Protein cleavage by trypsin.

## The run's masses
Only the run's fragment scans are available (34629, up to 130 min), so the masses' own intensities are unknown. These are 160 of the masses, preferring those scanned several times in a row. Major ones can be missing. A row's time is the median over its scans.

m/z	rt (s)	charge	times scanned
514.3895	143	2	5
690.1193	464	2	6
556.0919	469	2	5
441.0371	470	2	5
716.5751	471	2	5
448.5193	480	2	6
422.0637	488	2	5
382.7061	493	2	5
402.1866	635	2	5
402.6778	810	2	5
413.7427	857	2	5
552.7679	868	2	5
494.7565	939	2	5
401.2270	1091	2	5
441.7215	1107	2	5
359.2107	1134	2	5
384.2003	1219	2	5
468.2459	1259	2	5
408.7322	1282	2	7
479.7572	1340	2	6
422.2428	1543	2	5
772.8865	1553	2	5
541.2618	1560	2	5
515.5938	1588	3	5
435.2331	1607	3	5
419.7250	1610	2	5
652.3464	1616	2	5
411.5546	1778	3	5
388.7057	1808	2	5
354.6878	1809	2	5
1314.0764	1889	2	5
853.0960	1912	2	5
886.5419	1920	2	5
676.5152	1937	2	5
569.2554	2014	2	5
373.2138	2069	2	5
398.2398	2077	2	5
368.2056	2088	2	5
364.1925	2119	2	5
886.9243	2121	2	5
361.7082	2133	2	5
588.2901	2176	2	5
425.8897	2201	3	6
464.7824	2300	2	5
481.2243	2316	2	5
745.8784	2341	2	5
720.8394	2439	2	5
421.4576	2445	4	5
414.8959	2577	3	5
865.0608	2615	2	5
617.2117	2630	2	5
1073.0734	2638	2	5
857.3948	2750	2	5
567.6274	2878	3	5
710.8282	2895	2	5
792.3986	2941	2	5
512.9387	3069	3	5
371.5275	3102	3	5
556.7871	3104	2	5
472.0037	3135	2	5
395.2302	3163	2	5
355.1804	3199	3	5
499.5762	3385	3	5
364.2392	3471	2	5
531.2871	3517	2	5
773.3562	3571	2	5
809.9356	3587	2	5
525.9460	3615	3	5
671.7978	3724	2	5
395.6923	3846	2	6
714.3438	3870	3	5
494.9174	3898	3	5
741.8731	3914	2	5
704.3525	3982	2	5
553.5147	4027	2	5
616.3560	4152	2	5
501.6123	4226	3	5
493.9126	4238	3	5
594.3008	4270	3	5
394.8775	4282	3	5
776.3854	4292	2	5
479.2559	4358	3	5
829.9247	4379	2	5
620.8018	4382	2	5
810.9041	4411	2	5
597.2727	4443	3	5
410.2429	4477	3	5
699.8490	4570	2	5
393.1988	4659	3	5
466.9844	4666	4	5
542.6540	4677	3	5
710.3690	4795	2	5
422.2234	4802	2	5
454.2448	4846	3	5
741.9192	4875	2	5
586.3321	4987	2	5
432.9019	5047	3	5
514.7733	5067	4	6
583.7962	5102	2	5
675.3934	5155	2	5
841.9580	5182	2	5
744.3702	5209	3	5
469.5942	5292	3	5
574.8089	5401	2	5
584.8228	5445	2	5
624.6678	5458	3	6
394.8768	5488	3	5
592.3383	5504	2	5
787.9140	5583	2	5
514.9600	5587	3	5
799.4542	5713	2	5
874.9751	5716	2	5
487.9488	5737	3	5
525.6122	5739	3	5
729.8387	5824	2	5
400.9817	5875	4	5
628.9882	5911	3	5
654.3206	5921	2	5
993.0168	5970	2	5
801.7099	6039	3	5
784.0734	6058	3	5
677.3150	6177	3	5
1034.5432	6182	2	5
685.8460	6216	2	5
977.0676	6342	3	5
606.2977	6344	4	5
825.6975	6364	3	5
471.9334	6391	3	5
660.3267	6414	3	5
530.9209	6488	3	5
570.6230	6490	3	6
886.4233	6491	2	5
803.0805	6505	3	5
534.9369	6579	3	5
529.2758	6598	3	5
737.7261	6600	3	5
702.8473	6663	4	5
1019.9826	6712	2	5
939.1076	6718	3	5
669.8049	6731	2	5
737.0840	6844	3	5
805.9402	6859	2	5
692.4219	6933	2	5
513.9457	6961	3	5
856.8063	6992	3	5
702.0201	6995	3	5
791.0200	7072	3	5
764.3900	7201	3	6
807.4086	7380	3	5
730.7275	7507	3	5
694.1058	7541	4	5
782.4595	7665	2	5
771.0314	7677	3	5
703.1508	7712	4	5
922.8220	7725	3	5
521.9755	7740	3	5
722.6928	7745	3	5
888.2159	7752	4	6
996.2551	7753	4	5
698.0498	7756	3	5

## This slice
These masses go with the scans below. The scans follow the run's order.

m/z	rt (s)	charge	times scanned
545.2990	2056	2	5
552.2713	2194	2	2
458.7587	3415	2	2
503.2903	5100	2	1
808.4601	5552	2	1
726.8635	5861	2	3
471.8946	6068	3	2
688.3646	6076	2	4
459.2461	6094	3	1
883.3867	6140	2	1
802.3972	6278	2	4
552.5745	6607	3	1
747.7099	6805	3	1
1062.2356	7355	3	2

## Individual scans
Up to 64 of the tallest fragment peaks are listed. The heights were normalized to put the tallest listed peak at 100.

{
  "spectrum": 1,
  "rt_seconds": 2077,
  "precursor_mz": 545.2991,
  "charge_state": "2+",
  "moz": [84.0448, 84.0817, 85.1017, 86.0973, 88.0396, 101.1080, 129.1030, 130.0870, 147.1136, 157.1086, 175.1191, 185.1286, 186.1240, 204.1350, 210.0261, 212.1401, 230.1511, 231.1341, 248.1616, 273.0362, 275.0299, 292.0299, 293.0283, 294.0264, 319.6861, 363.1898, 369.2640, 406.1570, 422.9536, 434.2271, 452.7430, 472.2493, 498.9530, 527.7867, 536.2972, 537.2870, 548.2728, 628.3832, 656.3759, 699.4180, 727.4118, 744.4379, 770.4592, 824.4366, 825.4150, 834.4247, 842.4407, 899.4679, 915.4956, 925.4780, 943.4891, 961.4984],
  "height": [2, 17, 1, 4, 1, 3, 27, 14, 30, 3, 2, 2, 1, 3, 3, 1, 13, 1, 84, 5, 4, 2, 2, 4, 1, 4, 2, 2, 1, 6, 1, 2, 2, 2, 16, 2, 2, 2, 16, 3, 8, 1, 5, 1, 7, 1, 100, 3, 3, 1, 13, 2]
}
Fragment assignments: y1 147.1136, y2 248.1616, y3 363.1898, y4 434.2271, y8 834.4247, b3 369.2640, b6 656.3759, b7 727.4118, b8 842.4407, b9 943.4891, b9++ 472.2493, y1-H2O 129.1030, y1-NH3 130.0870, y2-H2O 230.1511, y2-NH3 231.1341, b6-H2O++ 319.6861, b8-H2O 824.4366, b8-NH3 825.4150, b9-H2O 925.4780, a6 628.3832, a7 699.4180, a9 915.4956, parent-H2O++ 536.2972, imm. E-H2O 84.0448, imm. K-NH3 84.0817, imm. L/I 86.0973, imm. D 88.0396, imm. K 101.1080
Candidate: RVLGTEADTK
Probability: 0.99

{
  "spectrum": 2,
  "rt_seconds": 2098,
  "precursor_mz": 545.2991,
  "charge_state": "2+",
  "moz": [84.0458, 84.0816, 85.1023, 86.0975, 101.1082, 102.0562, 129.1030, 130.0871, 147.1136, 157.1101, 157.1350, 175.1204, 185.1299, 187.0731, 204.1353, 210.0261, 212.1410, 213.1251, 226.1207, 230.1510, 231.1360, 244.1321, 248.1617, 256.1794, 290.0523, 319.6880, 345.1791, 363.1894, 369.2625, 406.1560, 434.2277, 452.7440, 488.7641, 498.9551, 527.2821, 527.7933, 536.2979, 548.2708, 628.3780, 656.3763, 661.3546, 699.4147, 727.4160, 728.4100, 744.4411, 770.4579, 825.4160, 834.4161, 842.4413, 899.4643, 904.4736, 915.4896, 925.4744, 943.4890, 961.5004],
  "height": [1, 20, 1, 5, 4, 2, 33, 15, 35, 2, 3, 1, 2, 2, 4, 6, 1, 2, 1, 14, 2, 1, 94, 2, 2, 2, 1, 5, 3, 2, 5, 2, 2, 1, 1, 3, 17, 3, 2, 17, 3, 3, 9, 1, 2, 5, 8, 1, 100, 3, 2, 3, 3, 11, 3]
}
The same precursor as scan 1 and at about the same time. Recurring here: scan 1's b6, b7, b8, b9, y1, y2, y3 and y4.
Fragment assignments: y1 147.1136, y2 248.1617, y3 363.1894, y4 434.2277, b2 256.1794, b3 369.2625, b6 656.3763, b7 727.4160, b8 842.4413, b9 943.4890, y1-H2O 129.1030, y1-NH3 130.0871, y2-H2O 230.1510, y2-NH3 231.1360, y3-H2O 345.1791, y9-H2O 915.4896, b6-H2O++ 319.6880, b8-NH3 825.4160, b9-H2O 925.4744, a6 628.3780, a7 699.4147, parent-H2O++ 536.2979, int. AD 187.0731, imm. E-H2O 84.0458, imm. K-NH3 84.0816, imm. L/I 86.0975, imm. K 101.1082, imm. E 102.0562
Candidate: RVLGTEADTK
Probability: 0.99

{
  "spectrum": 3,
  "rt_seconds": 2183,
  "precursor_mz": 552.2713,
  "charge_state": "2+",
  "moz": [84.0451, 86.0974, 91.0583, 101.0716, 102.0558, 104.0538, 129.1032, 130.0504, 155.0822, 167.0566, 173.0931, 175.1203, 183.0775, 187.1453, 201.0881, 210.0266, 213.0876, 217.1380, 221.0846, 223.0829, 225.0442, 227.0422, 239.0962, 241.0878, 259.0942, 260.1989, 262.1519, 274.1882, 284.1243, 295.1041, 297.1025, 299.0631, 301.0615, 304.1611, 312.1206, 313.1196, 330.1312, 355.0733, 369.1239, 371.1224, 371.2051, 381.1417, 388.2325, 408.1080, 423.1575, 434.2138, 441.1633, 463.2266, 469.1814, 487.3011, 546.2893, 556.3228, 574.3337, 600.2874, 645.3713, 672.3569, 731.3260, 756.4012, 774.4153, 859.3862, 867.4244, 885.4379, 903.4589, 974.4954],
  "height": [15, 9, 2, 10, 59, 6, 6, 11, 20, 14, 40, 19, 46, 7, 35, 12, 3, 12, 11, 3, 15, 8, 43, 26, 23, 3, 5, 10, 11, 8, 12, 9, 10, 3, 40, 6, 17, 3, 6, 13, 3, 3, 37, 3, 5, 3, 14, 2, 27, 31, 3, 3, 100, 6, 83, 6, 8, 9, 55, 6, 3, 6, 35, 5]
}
Fragment assignments: y1 175.1203, y2 274.1882, y3 388.2325, y4 487.3011, y5 574.3337, y6 645.3713, y7 774.4153, y8 903.4589, y9 974.4954, b2 201.0881, b3 330.1312, y3-NH3 371.2051, y5-H2O 556.3228, y7-H2O 756.4012, b2-H2O 183.0775, b3-H2O 312.1206, b4-H2O 441.1633, a1 102.0558, a2 173.0931, int. EE 259.0942, imm. E-H2O 84.0451
Candidate: EAEEASVNVR
Probability: 0.99

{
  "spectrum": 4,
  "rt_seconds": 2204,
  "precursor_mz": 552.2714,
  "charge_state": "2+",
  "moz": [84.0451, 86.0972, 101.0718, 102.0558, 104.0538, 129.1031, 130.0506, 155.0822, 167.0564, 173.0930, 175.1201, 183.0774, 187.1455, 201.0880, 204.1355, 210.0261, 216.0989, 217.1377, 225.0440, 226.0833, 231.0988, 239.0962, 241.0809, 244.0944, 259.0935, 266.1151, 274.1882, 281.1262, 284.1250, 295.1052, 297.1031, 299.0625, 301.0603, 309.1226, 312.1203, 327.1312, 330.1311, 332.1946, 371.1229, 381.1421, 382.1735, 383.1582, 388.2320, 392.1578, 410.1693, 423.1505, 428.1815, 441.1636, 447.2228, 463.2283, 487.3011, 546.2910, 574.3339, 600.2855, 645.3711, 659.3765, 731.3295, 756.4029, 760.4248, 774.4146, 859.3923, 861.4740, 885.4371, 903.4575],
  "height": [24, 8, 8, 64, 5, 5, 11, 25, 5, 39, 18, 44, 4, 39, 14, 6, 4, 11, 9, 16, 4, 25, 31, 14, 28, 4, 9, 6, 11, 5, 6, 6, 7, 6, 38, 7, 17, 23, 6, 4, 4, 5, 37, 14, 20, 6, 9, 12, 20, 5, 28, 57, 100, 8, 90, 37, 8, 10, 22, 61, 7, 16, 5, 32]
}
Same precursor as scan 3 and at about the same time. The peaks in common include scan 3's y1, y2, y3, y4, y5, y6, y7 and y8.
Fragment assignments: y1 175.1201, y2 274.1882, y3 388.2320, y4 487.3011, y5 574.3339, y6 645.3711, y7 774.4146, y8 903.4575, b2 201.0880, b3 330.1311, y7-H2O 756.4029, b2-H2O 183.0774, b3-H2O 312.1203, b4-H2O 441.1636, a1 102.0558, a2 173.0930, int. EE-CO 231.0988, int. EE-H2O 241.0809, int. EE 259.0935, imm. E-H2O 84.0451
Candidate: EAEEASVNVR
Probability: 0.99
Further peaks fit a co-eluting peptide: ENTTIVDGAGK [z=2] - y2 204.1355, b2 244.0944, y4 332.1946, y5 447.2228, y6 546.2910, y7 659.3765, y8 760.4248, y9 861.4740

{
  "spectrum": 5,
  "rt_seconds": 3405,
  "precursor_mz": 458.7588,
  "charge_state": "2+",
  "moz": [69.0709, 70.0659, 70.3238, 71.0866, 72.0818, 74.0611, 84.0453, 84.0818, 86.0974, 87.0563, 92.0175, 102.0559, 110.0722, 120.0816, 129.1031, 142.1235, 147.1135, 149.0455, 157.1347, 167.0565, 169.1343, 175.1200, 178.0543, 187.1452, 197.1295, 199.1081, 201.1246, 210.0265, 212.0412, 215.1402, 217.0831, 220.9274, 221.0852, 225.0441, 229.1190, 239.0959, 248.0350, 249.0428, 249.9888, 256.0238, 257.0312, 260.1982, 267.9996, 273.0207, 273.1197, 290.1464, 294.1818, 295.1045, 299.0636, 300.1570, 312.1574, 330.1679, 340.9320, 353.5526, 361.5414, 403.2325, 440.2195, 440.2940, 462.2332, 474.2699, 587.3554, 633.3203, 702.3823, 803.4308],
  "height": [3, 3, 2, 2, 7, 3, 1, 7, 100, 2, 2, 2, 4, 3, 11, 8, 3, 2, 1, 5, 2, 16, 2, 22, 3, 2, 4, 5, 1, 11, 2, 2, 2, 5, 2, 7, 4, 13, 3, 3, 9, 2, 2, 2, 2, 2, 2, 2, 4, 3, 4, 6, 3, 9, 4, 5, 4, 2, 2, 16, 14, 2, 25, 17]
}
Fragment assignments: y1 175.1200, y2 290.1464, y3 403.2325, y4 474.2699, y5 587.3554, y5++ 294.1818, y6 702.3823, y7 803.4308, b2 215.1402, b3 330.1679, y2-NH3 273.1197, b2-H2O 197.1295, b3-H2O 312.1574, a2 187.1452, int. DI-CO 201.1246, int. TD 217.0831, int. DI 229.1190, int. DIA 300.1570, imm. T 74.0611, imm. L/I 86.0974
Candidate: ITDIAIDR
Probability: 0.75
Close rivals: ITDIALDR (prob. 0.20)

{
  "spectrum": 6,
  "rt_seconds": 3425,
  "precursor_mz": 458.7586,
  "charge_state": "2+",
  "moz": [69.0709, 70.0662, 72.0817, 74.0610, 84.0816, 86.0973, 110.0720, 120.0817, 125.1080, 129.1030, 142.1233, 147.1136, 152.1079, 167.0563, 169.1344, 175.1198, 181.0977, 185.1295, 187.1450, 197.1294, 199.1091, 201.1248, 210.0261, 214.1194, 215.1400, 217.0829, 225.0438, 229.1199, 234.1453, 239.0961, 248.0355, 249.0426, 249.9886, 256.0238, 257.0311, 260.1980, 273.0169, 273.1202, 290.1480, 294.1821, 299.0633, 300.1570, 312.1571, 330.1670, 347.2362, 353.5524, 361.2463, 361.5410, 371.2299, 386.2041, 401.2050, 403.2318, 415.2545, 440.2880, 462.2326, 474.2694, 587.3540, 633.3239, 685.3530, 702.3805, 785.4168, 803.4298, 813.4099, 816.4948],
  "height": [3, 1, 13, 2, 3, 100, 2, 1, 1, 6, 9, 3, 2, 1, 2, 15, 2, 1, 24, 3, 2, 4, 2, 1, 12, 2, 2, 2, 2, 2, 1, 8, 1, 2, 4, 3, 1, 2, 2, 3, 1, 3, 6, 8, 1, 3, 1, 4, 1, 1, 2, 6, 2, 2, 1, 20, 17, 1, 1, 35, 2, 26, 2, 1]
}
Fragment assignments: y1 175.1198, y2 290.1480, y3 403.2318, y4 474.2694, y5 587.3540, y5++ 294.1821, y6 702.3805, y7 803.4298, b2 215.1400, b3 330.1670, y2-NH3 273.1202, y3-NH3 386.2041, y6-NH3 685.3530, y7-H2O 785.4168, b2-H2O 197.1294, b3-H2O 312.1571, a2 187.1450, int. IA 185.1295, int. DI-CO 201.1248, int. TD 217.0829, int. DI 229.1199, int. DIA 300.1570, int. TDIA 401.2050, imm. T 74.0610, imm. L/I 86.0973
Candidate: ITDIAIDR
Probability: 0.75
Close rivals: ITDIALDR (prob. 0.20)

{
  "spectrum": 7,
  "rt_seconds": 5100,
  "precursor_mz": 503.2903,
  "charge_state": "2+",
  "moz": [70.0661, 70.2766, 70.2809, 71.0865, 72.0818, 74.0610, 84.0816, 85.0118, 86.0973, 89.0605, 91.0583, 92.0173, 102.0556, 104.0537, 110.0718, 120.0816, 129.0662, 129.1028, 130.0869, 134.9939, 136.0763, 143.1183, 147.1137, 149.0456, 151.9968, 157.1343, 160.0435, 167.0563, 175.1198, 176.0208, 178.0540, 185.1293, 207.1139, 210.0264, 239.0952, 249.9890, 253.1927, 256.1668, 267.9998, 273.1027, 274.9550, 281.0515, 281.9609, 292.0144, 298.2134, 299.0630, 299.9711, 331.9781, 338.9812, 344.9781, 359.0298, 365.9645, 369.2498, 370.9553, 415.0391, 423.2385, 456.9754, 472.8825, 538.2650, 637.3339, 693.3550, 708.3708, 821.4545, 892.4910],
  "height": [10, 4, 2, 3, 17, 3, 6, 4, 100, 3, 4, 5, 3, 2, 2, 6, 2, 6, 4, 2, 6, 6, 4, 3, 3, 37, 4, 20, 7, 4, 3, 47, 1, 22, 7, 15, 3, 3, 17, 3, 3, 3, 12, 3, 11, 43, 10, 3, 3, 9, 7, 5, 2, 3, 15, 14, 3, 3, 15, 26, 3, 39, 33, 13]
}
Fragment assignments: y1 175.1198, y3 423.2385, y4 538.2650, y5 637.3339, y6 708.3708, y7 821.4545, y8 892.4910, b2 185.1293, b3 298.2134, b4 369.2498, a2 157.1343, int. ALA 256.1668, imm. V 72.0818, imm. T 74.0610, imm. L/I 86.0973, imm. F 120.0816
Candidate: LALAVDTFR
Probability: 0.99

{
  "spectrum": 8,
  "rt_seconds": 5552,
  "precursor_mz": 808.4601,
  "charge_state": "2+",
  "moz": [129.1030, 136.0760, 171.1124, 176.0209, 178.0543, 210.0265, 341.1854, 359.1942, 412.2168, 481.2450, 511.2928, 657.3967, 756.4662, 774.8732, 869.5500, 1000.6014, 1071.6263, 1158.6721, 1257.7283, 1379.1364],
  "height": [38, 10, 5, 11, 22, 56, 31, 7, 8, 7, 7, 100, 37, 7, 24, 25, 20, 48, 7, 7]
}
Fragment assignments: y7 657.3967, y8 756.4662, y9 869.5500, y11 1071.6263, y12 1158.6721, y13 1257.7283, b2 171.1124, b4 359.1942, y1-H2O 129.1030, b4-H2O 341.1854, int. PGSGLV 511.2928
Candidate: VASTVSAMIVPGSGLVK
Probability: 0.99

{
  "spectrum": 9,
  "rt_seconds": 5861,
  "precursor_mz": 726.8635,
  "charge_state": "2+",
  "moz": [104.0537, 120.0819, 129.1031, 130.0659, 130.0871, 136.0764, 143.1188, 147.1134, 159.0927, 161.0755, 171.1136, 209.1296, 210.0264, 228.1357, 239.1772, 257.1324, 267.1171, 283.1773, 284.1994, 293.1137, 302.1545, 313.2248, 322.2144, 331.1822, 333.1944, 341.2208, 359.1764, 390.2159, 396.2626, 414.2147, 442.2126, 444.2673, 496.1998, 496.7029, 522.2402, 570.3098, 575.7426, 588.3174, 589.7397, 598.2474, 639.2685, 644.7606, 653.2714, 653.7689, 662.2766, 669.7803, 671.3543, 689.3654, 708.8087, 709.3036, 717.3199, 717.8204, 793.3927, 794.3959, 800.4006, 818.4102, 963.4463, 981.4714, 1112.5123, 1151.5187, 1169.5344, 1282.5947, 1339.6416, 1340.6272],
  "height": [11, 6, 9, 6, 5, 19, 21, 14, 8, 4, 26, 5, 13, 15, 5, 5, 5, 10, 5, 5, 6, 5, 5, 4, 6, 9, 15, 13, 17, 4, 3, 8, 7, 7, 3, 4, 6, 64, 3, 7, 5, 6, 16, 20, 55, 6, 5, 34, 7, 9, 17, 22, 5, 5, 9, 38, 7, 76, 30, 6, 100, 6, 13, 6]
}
Fragment assignments: y1 147.1134, y2 333.1944, y3 390.2159, y5 588.3174, y6 689.3654, y7 818.4102, y8 981.4714, y9 1112.5123, y10 1169.5344, y12 1339.6416, b2 171.1136, b3 284.1994, b4 341.2208, y1-H2O 129.1031, y1-NH3 130.0871, y5-H2O 570.3098, y6-H2O 671.3543, y7-H2O 800.4006, y10-H2O 1151.5187, a2 143.1188, a4 313.2248, int. GIG 228.1357, int. YE 293.1137, int. IGM 302.1545, int. GIGM 359.1764, int. PTGW 442.2126, imm. M 104.0537, imm. Y 136.0764, imm. W 159.0927
Candidate: LGIGMYETPTGWK
Probability: 0.99

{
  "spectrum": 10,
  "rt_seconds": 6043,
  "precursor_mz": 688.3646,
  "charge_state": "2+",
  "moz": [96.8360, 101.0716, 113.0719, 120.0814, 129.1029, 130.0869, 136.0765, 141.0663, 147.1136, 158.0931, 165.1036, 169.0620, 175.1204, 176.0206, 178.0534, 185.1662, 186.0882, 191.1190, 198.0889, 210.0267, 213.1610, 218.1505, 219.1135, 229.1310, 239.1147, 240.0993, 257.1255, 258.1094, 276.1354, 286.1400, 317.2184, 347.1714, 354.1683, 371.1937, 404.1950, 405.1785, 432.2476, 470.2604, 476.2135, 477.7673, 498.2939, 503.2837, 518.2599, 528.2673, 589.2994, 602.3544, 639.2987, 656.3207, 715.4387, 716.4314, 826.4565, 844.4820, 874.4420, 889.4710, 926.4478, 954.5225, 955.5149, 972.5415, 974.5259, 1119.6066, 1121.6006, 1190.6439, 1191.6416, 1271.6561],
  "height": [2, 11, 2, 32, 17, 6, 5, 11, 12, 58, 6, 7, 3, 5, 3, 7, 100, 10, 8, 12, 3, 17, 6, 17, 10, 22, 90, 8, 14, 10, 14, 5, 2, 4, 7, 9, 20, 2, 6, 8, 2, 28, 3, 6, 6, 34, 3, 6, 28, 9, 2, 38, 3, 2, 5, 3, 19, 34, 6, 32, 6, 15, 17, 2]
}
Fragment assignments: y1 147.1136, y2 218.1505, y3 317.2184, y4 432.2476, y5 503.2837, y6 602.3544, y7 715.4387, y8 844.4820, y9 972.5415, y10 1119.6066, y11 1190.6439, b2 186.0882, b3 257.1255, b4 404.1950, y1-H2O 129.1029, y1-NH3 130.0869, y9-H2O 954.5225, y9-NH3 955.5149, y9-H2O++ 477.7673, b2-NH3 169.0620, b3-H2O 239.1147, b3-NH3 240.0993, a2 158.0931, a3 229.1310, int. IV-CO 185.1662, int. AF-CO 191.1190, int. IV 213.1610, int. AF 219.1135, int. QE 258.1094, int. FQ 276.1354, int. VAD 286.1400, int. AFQ 347.1714, int. QEI 371.1937, int. FQE 405.1785, int. QEIV 470.2604, int. AFQE 476.2135, int. FQEI 518.2599, imm. Q 101.0716, imm. F 120.0814, y11 isotope 1191.6416
Candidate: NAAFQEIVADVAK
Probability: 0.99

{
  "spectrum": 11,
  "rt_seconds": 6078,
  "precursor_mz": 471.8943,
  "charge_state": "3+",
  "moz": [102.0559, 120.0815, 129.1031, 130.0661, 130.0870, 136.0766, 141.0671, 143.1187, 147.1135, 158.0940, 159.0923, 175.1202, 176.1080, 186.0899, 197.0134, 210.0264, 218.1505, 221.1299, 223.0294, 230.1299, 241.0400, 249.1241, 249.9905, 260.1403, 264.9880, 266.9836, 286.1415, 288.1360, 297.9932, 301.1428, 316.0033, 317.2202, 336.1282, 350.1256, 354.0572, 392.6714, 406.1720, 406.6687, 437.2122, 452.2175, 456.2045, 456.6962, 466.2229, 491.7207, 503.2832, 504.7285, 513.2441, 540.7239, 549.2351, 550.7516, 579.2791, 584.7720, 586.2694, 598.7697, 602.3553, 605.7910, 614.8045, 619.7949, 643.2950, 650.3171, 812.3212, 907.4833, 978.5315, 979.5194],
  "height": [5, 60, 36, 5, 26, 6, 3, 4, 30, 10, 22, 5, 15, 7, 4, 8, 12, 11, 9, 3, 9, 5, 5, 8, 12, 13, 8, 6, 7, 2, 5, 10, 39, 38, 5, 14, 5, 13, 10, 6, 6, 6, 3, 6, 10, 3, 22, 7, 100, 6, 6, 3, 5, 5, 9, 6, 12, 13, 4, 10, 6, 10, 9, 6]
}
Against scan 10, the neutral mass is about 37.95 Da heavier. Recurring here: that scan's b2, y1, y2, y3, y5 and y6.
Fragment assignments: y1 147.1135, y2 218.1505, y3 317.2202, y5 503.2832, y6 602.3553, y10++ 579.2791, y11++ 614.8045, y12++ 650.3171, b2 186.0899, b7 812.3212, y1-H2O 129.1031, y1-NH3 130.0870, y11-H2O++ 605.7910, a2 158.0940, parent-NH3+++ 466.2229, int. VAD 286.1415, imm. F 120.0815
Candidate: NAAFQEIVADVAK + a calcium ion in place of two protons (+37.947 Da) (site open)
Probability: 0.90

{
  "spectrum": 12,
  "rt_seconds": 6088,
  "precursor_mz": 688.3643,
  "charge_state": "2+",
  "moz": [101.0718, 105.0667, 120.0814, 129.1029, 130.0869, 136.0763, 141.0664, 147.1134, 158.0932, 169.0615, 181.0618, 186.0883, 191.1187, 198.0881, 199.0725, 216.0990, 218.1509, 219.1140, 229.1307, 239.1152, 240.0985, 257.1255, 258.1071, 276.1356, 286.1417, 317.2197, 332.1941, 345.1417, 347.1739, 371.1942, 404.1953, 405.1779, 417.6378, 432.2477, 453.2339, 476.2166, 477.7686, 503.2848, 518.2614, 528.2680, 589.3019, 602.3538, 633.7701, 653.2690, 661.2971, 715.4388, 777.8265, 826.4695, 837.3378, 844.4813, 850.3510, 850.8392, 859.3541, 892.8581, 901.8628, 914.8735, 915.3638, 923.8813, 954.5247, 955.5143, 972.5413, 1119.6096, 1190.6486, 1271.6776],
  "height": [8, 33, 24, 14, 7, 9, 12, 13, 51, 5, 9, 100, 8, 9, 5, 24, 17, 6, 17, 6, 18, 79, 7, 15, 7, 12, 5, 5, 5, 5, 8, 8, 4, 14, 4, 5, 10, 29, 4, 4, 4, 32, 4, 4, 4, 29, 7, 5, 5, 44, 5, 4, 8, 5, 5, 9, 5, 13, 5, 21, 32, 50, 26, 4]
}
Same precursor as scan 10. The peaks in common include scan 10's y4, y5, y6, y7, y8, y9, y10 and y11.
Fragment assignments: y1 147.1134, y2 218.1509, y3 317.2197, y4 432.2477, y5 503.2848, y6 602.3538, y7 715.4388, y8 844.4813, y9 972.5413, y10 1119.6096, y11 1190.6486, b2 186.0883, b3 257.1255, b4 404.1953, b6 661.2971, y1-H2O 129.1029, y1-NH3 130.0869, y8-H2O 826.4695, y9-H2O 954.5247, y9-NH3 955.5143, y9-H2O++ 477.7686, b2-NH3 169.0615, b3-H2O 239.1152, b3-NH3 240.0985, a2 158.0932, a3 229.1307, int. AF-CO 191.1187, int. AF 219.1140, int. FQ 276.1356, int. VAD 286.1417, int. AFQ 347.1739, int. QEI 371.1942, int. FQE 405.1779, int. AFQE 476.2166, int. FQEI 518.2614, imm. Q 101.0718, imm. F 120.0814
Candidate: NAAFQEIVADVAK
Probability: 0.99

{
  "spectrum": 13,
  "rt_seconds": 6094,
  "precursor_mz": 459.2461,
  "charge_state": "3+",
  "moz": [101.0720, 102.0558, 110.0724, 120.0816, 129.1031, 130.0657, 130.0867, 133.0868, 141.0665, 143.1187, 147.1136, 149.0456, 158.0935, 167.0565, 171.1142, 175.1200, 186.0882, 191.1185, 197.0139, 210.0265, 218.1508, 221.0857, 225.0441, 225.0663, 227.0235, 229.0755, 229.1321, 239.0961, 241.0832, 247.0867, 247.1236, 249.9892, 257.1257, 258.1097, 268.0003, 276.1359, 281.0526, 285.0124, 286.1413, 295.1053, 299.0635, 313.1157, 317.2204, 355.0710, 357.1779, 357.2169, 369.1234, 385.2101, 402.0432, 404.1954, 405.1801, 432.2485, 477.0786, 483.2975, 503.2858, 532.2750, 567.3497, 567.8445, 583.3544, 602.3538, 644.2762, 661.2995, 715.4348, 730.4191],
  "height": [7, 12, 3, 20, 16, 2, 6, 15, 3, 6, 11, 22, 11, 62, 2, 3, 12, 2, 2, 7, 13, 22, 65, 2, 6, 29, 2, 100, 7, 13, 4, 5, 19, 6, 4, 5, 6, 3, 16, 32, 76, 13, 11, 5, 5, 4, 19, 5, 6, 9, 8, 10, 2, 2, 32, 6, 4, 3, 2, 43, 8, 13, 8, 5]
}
The same neutral mass as scan 10, in a different charge state. Recurring here: that scan's b4, y1, y2, y3, y4, y5, y6 and y7.
Fragment assignments: y1 147.1136, y2 218.1508, y3 317.2204, y4 432.2485, y5 503.2858, y6 602.3538, y7 715.4348, b2 186.0882, b3 257.1257, b4 404.1954, b6 661.2995, y1-H2O 129.1031, y1-NH3 130.0867, b6-NH3 644.2762, a2 158.0935, a3 229.1321, int. VAD 286.1413, int. ADVA 357.1779, int. VADV 385.2101, int. FQE 405.1801, imm. Q 101.0720, imm. E 102.0558, imm. F 120.0816
Candidate: NAAFQEIVADVAK
Probability: 0.99

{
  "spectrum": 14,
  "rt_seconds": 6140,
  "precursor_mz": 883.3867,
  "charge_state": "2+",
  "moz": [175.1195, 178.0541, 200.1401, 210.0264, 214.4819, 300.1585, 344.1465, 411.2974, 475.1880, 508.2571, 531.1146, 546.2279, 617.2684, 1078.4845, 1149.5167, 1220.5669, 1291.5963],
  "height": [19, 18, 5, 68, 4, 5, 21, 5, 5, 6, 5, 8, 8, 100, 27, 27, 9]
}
Fragment assignments: y1 175.1195, y4 508.2571, y10 1078.4845, y11 1149.5167, y12 1220.5669, y13 1291.5963, b3 344.1465, b4 475.1880, b5 546.2279, b6 617.2684
Candidate: DDIMAAAPAESADAFDR
Probability: 0.90

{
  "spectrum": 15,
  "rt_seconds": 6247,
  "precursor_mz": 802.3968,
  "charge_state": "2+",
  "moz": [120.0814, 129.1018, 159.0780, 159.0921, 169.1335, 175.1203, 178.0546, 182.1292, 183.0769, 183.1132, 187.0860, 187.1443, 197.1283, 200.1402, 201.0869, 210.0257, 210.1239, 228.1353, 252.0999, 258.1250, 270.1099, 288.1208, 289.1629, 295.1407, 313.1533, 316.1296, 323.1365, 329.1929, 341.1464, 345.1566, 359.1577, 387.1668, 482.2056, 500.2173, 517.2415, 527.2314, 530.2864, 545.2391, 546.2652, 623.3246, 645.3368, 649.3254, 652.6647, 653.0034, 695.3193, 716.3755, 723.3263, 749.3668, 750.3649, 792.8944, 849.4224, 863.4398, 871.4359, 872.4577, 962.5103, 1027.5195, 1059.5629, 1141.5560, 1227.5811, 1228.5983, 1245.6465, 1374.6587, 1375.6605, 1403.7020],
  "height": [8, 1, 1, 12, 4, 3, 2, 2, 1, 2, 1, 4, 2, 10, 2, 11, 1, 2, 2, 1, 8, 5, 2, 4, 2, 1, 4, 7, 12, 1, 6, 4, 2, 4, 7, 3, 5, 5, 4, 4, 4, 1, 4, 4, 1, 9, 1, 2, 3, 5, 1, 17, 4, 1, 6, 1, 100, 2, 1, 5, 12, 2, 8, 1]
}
Fragment assignments: y1 175.1203, y3 289.1629, y5 546.2652, y6 645.3368, y7 716.3755, y8 863.4398, y9 962.5103, y10 1059.5629, y10++ 530.2864, y11 1245.6465, y11++ 623.3246, y13 1403.7020, b2 201.0869, b3 288.1208, b4 359.1577, b5 545.2391, b2-H2O 183.0769, b3-H2O 270.1099, b4-H2O 341.1464, b5-H2O 527.2314, a5 517.2415, int. AS 159.0780, int. PV-CO 169.1335, int. PV 197.1283, int. VQ-CO 200.1402, int. VQ 228.1353, int. AW 258.1250, int. SAW 345.1566, imm. F 120.0814, imm. W 159.0921
Candidate: EASAWPVFAVQEGGR
Probability: 0.99

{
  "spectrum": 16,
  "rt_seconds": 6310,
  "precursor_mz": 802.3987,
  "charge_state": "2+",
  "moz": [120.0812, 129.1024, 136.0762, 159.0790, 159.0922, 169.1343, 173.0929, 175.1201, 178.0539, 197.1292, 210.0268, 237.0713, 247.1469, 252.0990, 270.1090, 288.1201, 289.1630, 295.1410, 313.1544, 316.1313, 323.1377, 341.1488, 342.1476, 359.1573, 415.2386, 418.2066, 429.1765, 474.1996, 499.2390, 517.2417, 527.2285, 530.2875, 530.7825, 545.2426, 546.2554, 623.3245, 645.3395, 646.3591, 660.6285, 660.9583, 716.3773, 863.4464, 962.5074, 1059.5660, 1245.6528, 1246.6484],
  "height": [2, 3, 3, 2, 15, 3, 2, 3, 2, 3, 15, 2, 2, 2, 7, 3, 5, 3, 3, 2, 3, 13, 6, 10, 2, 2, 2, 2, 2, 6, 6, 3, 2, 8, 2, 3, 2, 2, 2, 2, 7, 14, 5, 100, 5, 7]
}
Same precursor as scan 15. Shared peaks include scan 15's y6, y7, y8, y9, y10, y10++, y11 and y11++.
Fragment assignments: y1 175.1201, y3 289.1630, y4 418.2066, y5 546.2554, y6 645.3395, y7 716.3773, y8 863.4464, y9 962.5074, y10 1059.5660, y10++ 530.2875, y11 1245.6528, y11++ 623.3245, b3 288.1201, b4 359.1573, b5 545.2426, b3-H2O 270.1090, b4-H2O 341.1488, b5-H2O 527.2285, a2 173.0929, a5 517.2417, int. AS 159.0790, int. PV-CO 169.1343, int. PV 197.1292, int. VF 247.1469, int. PVFA 415.2386, imm. F 120.0812, imm. W 159.0922, y11 isotope 1246.6484
Candidate: EASAWPVFAVQEGGR
Probability: 0.99

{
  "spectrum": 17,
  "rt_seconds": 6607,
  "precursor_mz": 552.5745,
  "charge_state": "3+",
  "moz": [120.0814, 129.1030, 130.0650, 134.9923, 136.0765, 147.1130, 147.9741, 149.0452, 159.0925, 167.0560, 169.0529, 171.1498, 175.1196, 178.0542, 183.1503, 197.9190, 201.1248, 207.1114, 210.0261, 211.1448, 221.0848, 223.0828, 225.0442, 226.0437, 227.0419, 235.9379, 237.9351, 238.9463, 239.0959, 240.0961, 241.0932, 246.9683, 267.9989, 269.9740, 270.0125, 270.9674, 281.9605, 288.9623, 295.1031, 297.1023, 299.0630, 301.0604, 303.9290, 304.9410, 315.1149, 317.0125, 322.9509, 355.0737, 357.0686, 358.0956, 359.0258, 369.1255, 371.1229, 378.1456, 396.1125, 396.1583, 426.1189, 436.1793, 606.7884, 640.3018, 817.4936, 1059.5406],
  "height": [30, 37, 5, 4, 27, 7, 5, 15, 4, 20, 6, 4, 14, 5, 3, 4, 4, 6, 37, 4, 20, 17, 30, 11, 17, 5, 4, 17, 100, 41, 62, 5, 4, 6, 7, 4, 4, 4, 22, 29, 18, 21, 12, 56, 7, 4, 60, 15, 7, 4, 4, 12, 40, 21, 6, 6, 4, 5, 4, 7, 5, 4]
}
Fragment assignments: nothing assigned
Candidate: none found

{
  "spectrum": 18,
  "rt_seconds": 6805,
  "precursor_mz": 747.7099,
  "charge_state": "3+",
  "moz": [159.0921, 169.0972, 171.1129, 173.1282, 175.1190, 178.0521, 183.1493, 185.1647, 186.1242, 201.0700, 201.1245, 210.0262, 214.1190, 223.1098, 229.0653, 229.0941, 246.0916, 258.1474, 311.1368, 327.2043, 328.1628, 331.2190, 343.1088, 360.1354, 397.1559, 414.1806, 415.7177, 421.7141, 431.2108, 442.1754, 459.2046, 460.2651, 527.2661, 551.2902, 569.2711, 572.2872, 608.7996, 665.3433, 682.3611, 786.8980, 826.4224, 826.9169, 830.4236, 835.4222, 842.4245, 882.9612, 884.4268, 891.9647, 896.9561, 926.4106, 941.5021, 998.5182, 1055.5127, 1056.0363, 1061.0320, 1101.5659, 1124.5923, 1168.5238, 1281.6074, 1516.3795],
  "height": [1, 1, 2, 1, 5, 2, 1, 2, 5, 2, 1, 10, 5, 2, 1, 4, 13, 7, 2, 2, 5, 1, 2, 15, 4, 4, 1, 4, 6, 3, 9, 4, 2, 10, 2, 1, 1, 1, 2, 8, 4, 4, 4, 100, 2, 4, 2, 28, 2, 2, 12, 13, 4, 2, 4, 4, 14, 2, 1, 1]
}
Fragment assignments: y1 175.1190, y2 331.2190, y3 460.2651, y9 1101.5659, y9++ 551.2902, y10++ 608.7996, y11++ 665.3433, y13++ 786.8980, y14++ 835.4222, y15++ 891.9647, y16++ 941.5021, y17++ 998.5182, b2 246.0916, b3 360.1354, b4 459.2046, b5 572.2872, y7-NH3 884.4268, y14-H2O++ 826.4224, y14-NH3++ 826.9169, y15-H2O++ 882.9612, b2-NH3 229.0653, b3-NH3 343.1088, b4-NH3 442.1754, a4 431.2108, int. SL-CO 173.1282, int. NV-CO 186.1242, int. SL 201.1245, int. NV 214.1190, int. NN 229.0941, int. NVL 327.2043, int. NNV 328.1628, int. PGWID 569.2711, imm. W 159.0921
Candidate: MNNVLPGWIDSLPQTDERR
Probability: 0.99

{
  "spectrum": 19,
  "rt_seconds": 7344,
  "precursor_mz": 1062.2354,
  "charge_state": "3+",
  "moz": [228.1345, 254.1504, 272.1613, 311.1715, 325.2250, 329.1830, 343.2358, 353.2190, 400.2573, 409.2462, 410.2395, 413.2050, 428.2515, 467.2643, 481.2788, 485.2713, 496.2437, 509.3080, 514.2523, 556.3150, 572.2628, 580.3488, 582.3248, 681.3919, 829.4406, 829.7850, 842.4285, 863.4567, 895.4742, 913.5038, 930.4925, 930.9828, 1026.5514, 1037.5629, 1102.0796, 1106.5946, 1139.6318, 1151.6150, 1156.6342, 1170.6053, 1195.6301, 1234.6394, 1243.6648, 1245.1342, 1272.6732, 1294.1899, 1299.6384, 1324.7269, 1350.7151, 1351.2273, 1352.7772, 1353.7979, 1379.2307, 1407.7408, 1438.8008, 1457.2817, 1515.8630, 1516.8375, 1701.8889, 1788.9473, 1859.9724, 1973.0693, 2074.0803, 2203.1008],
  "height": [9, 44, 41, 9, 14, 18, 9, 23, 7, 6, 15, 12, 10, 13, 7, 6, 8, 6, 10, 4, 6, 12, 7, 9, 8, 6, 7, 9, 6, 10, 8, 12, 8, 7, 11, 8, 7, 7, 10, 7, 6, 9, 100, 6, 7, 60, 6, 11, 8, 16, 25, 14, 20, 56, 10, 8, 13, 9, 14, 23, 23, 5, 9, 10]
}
Fragment assignments: nothing assigned
Candidate: none found

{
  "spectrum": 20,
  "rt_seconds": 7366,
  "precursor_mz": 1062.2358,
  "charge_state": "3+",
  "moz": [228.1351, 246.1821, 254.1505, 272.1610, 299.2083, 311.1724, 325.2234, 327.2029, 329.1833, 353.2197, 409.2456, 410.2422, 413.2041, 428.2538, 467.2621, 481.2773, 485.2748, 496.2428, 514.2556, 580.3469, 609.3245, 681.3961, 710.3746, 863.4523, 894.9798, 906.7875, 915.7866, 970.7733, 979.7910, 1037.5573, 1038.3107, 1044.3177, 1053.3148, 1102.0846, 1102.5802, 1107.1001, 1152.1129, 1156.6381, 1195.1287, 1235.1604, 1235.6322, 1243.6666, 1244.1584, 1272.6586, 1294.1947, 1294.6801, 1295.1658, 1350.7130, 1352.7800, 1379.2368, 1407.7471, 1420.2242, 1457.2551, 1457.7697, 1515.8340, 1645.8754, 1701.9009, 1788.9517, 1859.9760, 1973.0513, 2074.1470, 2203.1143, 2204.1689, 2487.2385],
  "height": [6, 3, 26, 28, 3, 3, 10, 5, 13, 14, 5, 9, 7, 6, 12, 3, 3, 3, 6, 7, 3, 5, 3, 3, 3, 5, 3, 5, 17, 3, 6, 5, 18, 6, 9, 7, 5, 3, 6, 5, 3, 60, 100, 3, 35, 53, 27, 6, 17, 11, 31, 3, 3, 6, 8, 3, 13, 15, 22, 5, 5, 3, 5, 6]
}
Fragment assignments: nothing assigned
Candidate: no peptide assigned

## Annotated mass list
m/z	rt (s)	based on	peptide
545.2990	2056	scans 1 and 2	RVLGTEADTK
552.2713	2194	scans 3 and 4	EAEEASVNVR
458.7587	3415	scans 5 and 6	ITDIAIDR (I or L uncertain)
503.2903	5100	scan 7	LALAVDTFR
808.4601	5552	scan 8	VASTVSAMIVPGSGLVK
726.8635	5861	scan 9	LGIGMYETPTGWK
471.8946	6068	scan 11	NAAFQEIVADVAK plus a calcium ion in place of two protons (+37.947 Da), site not determined
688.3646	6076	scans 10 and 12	NAAFQEIVADVAK
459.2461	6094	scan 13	NAAFQEIVADVAK
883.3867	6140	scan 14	DDIMAAAPAESADAFDR
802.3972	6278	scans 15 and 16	EASAWPVFAVQEGGR
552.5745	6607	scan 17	unlabelled
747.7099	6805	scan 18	MNNVLPGWIDSLPQTDERR
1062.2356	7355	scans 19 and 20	unlabelled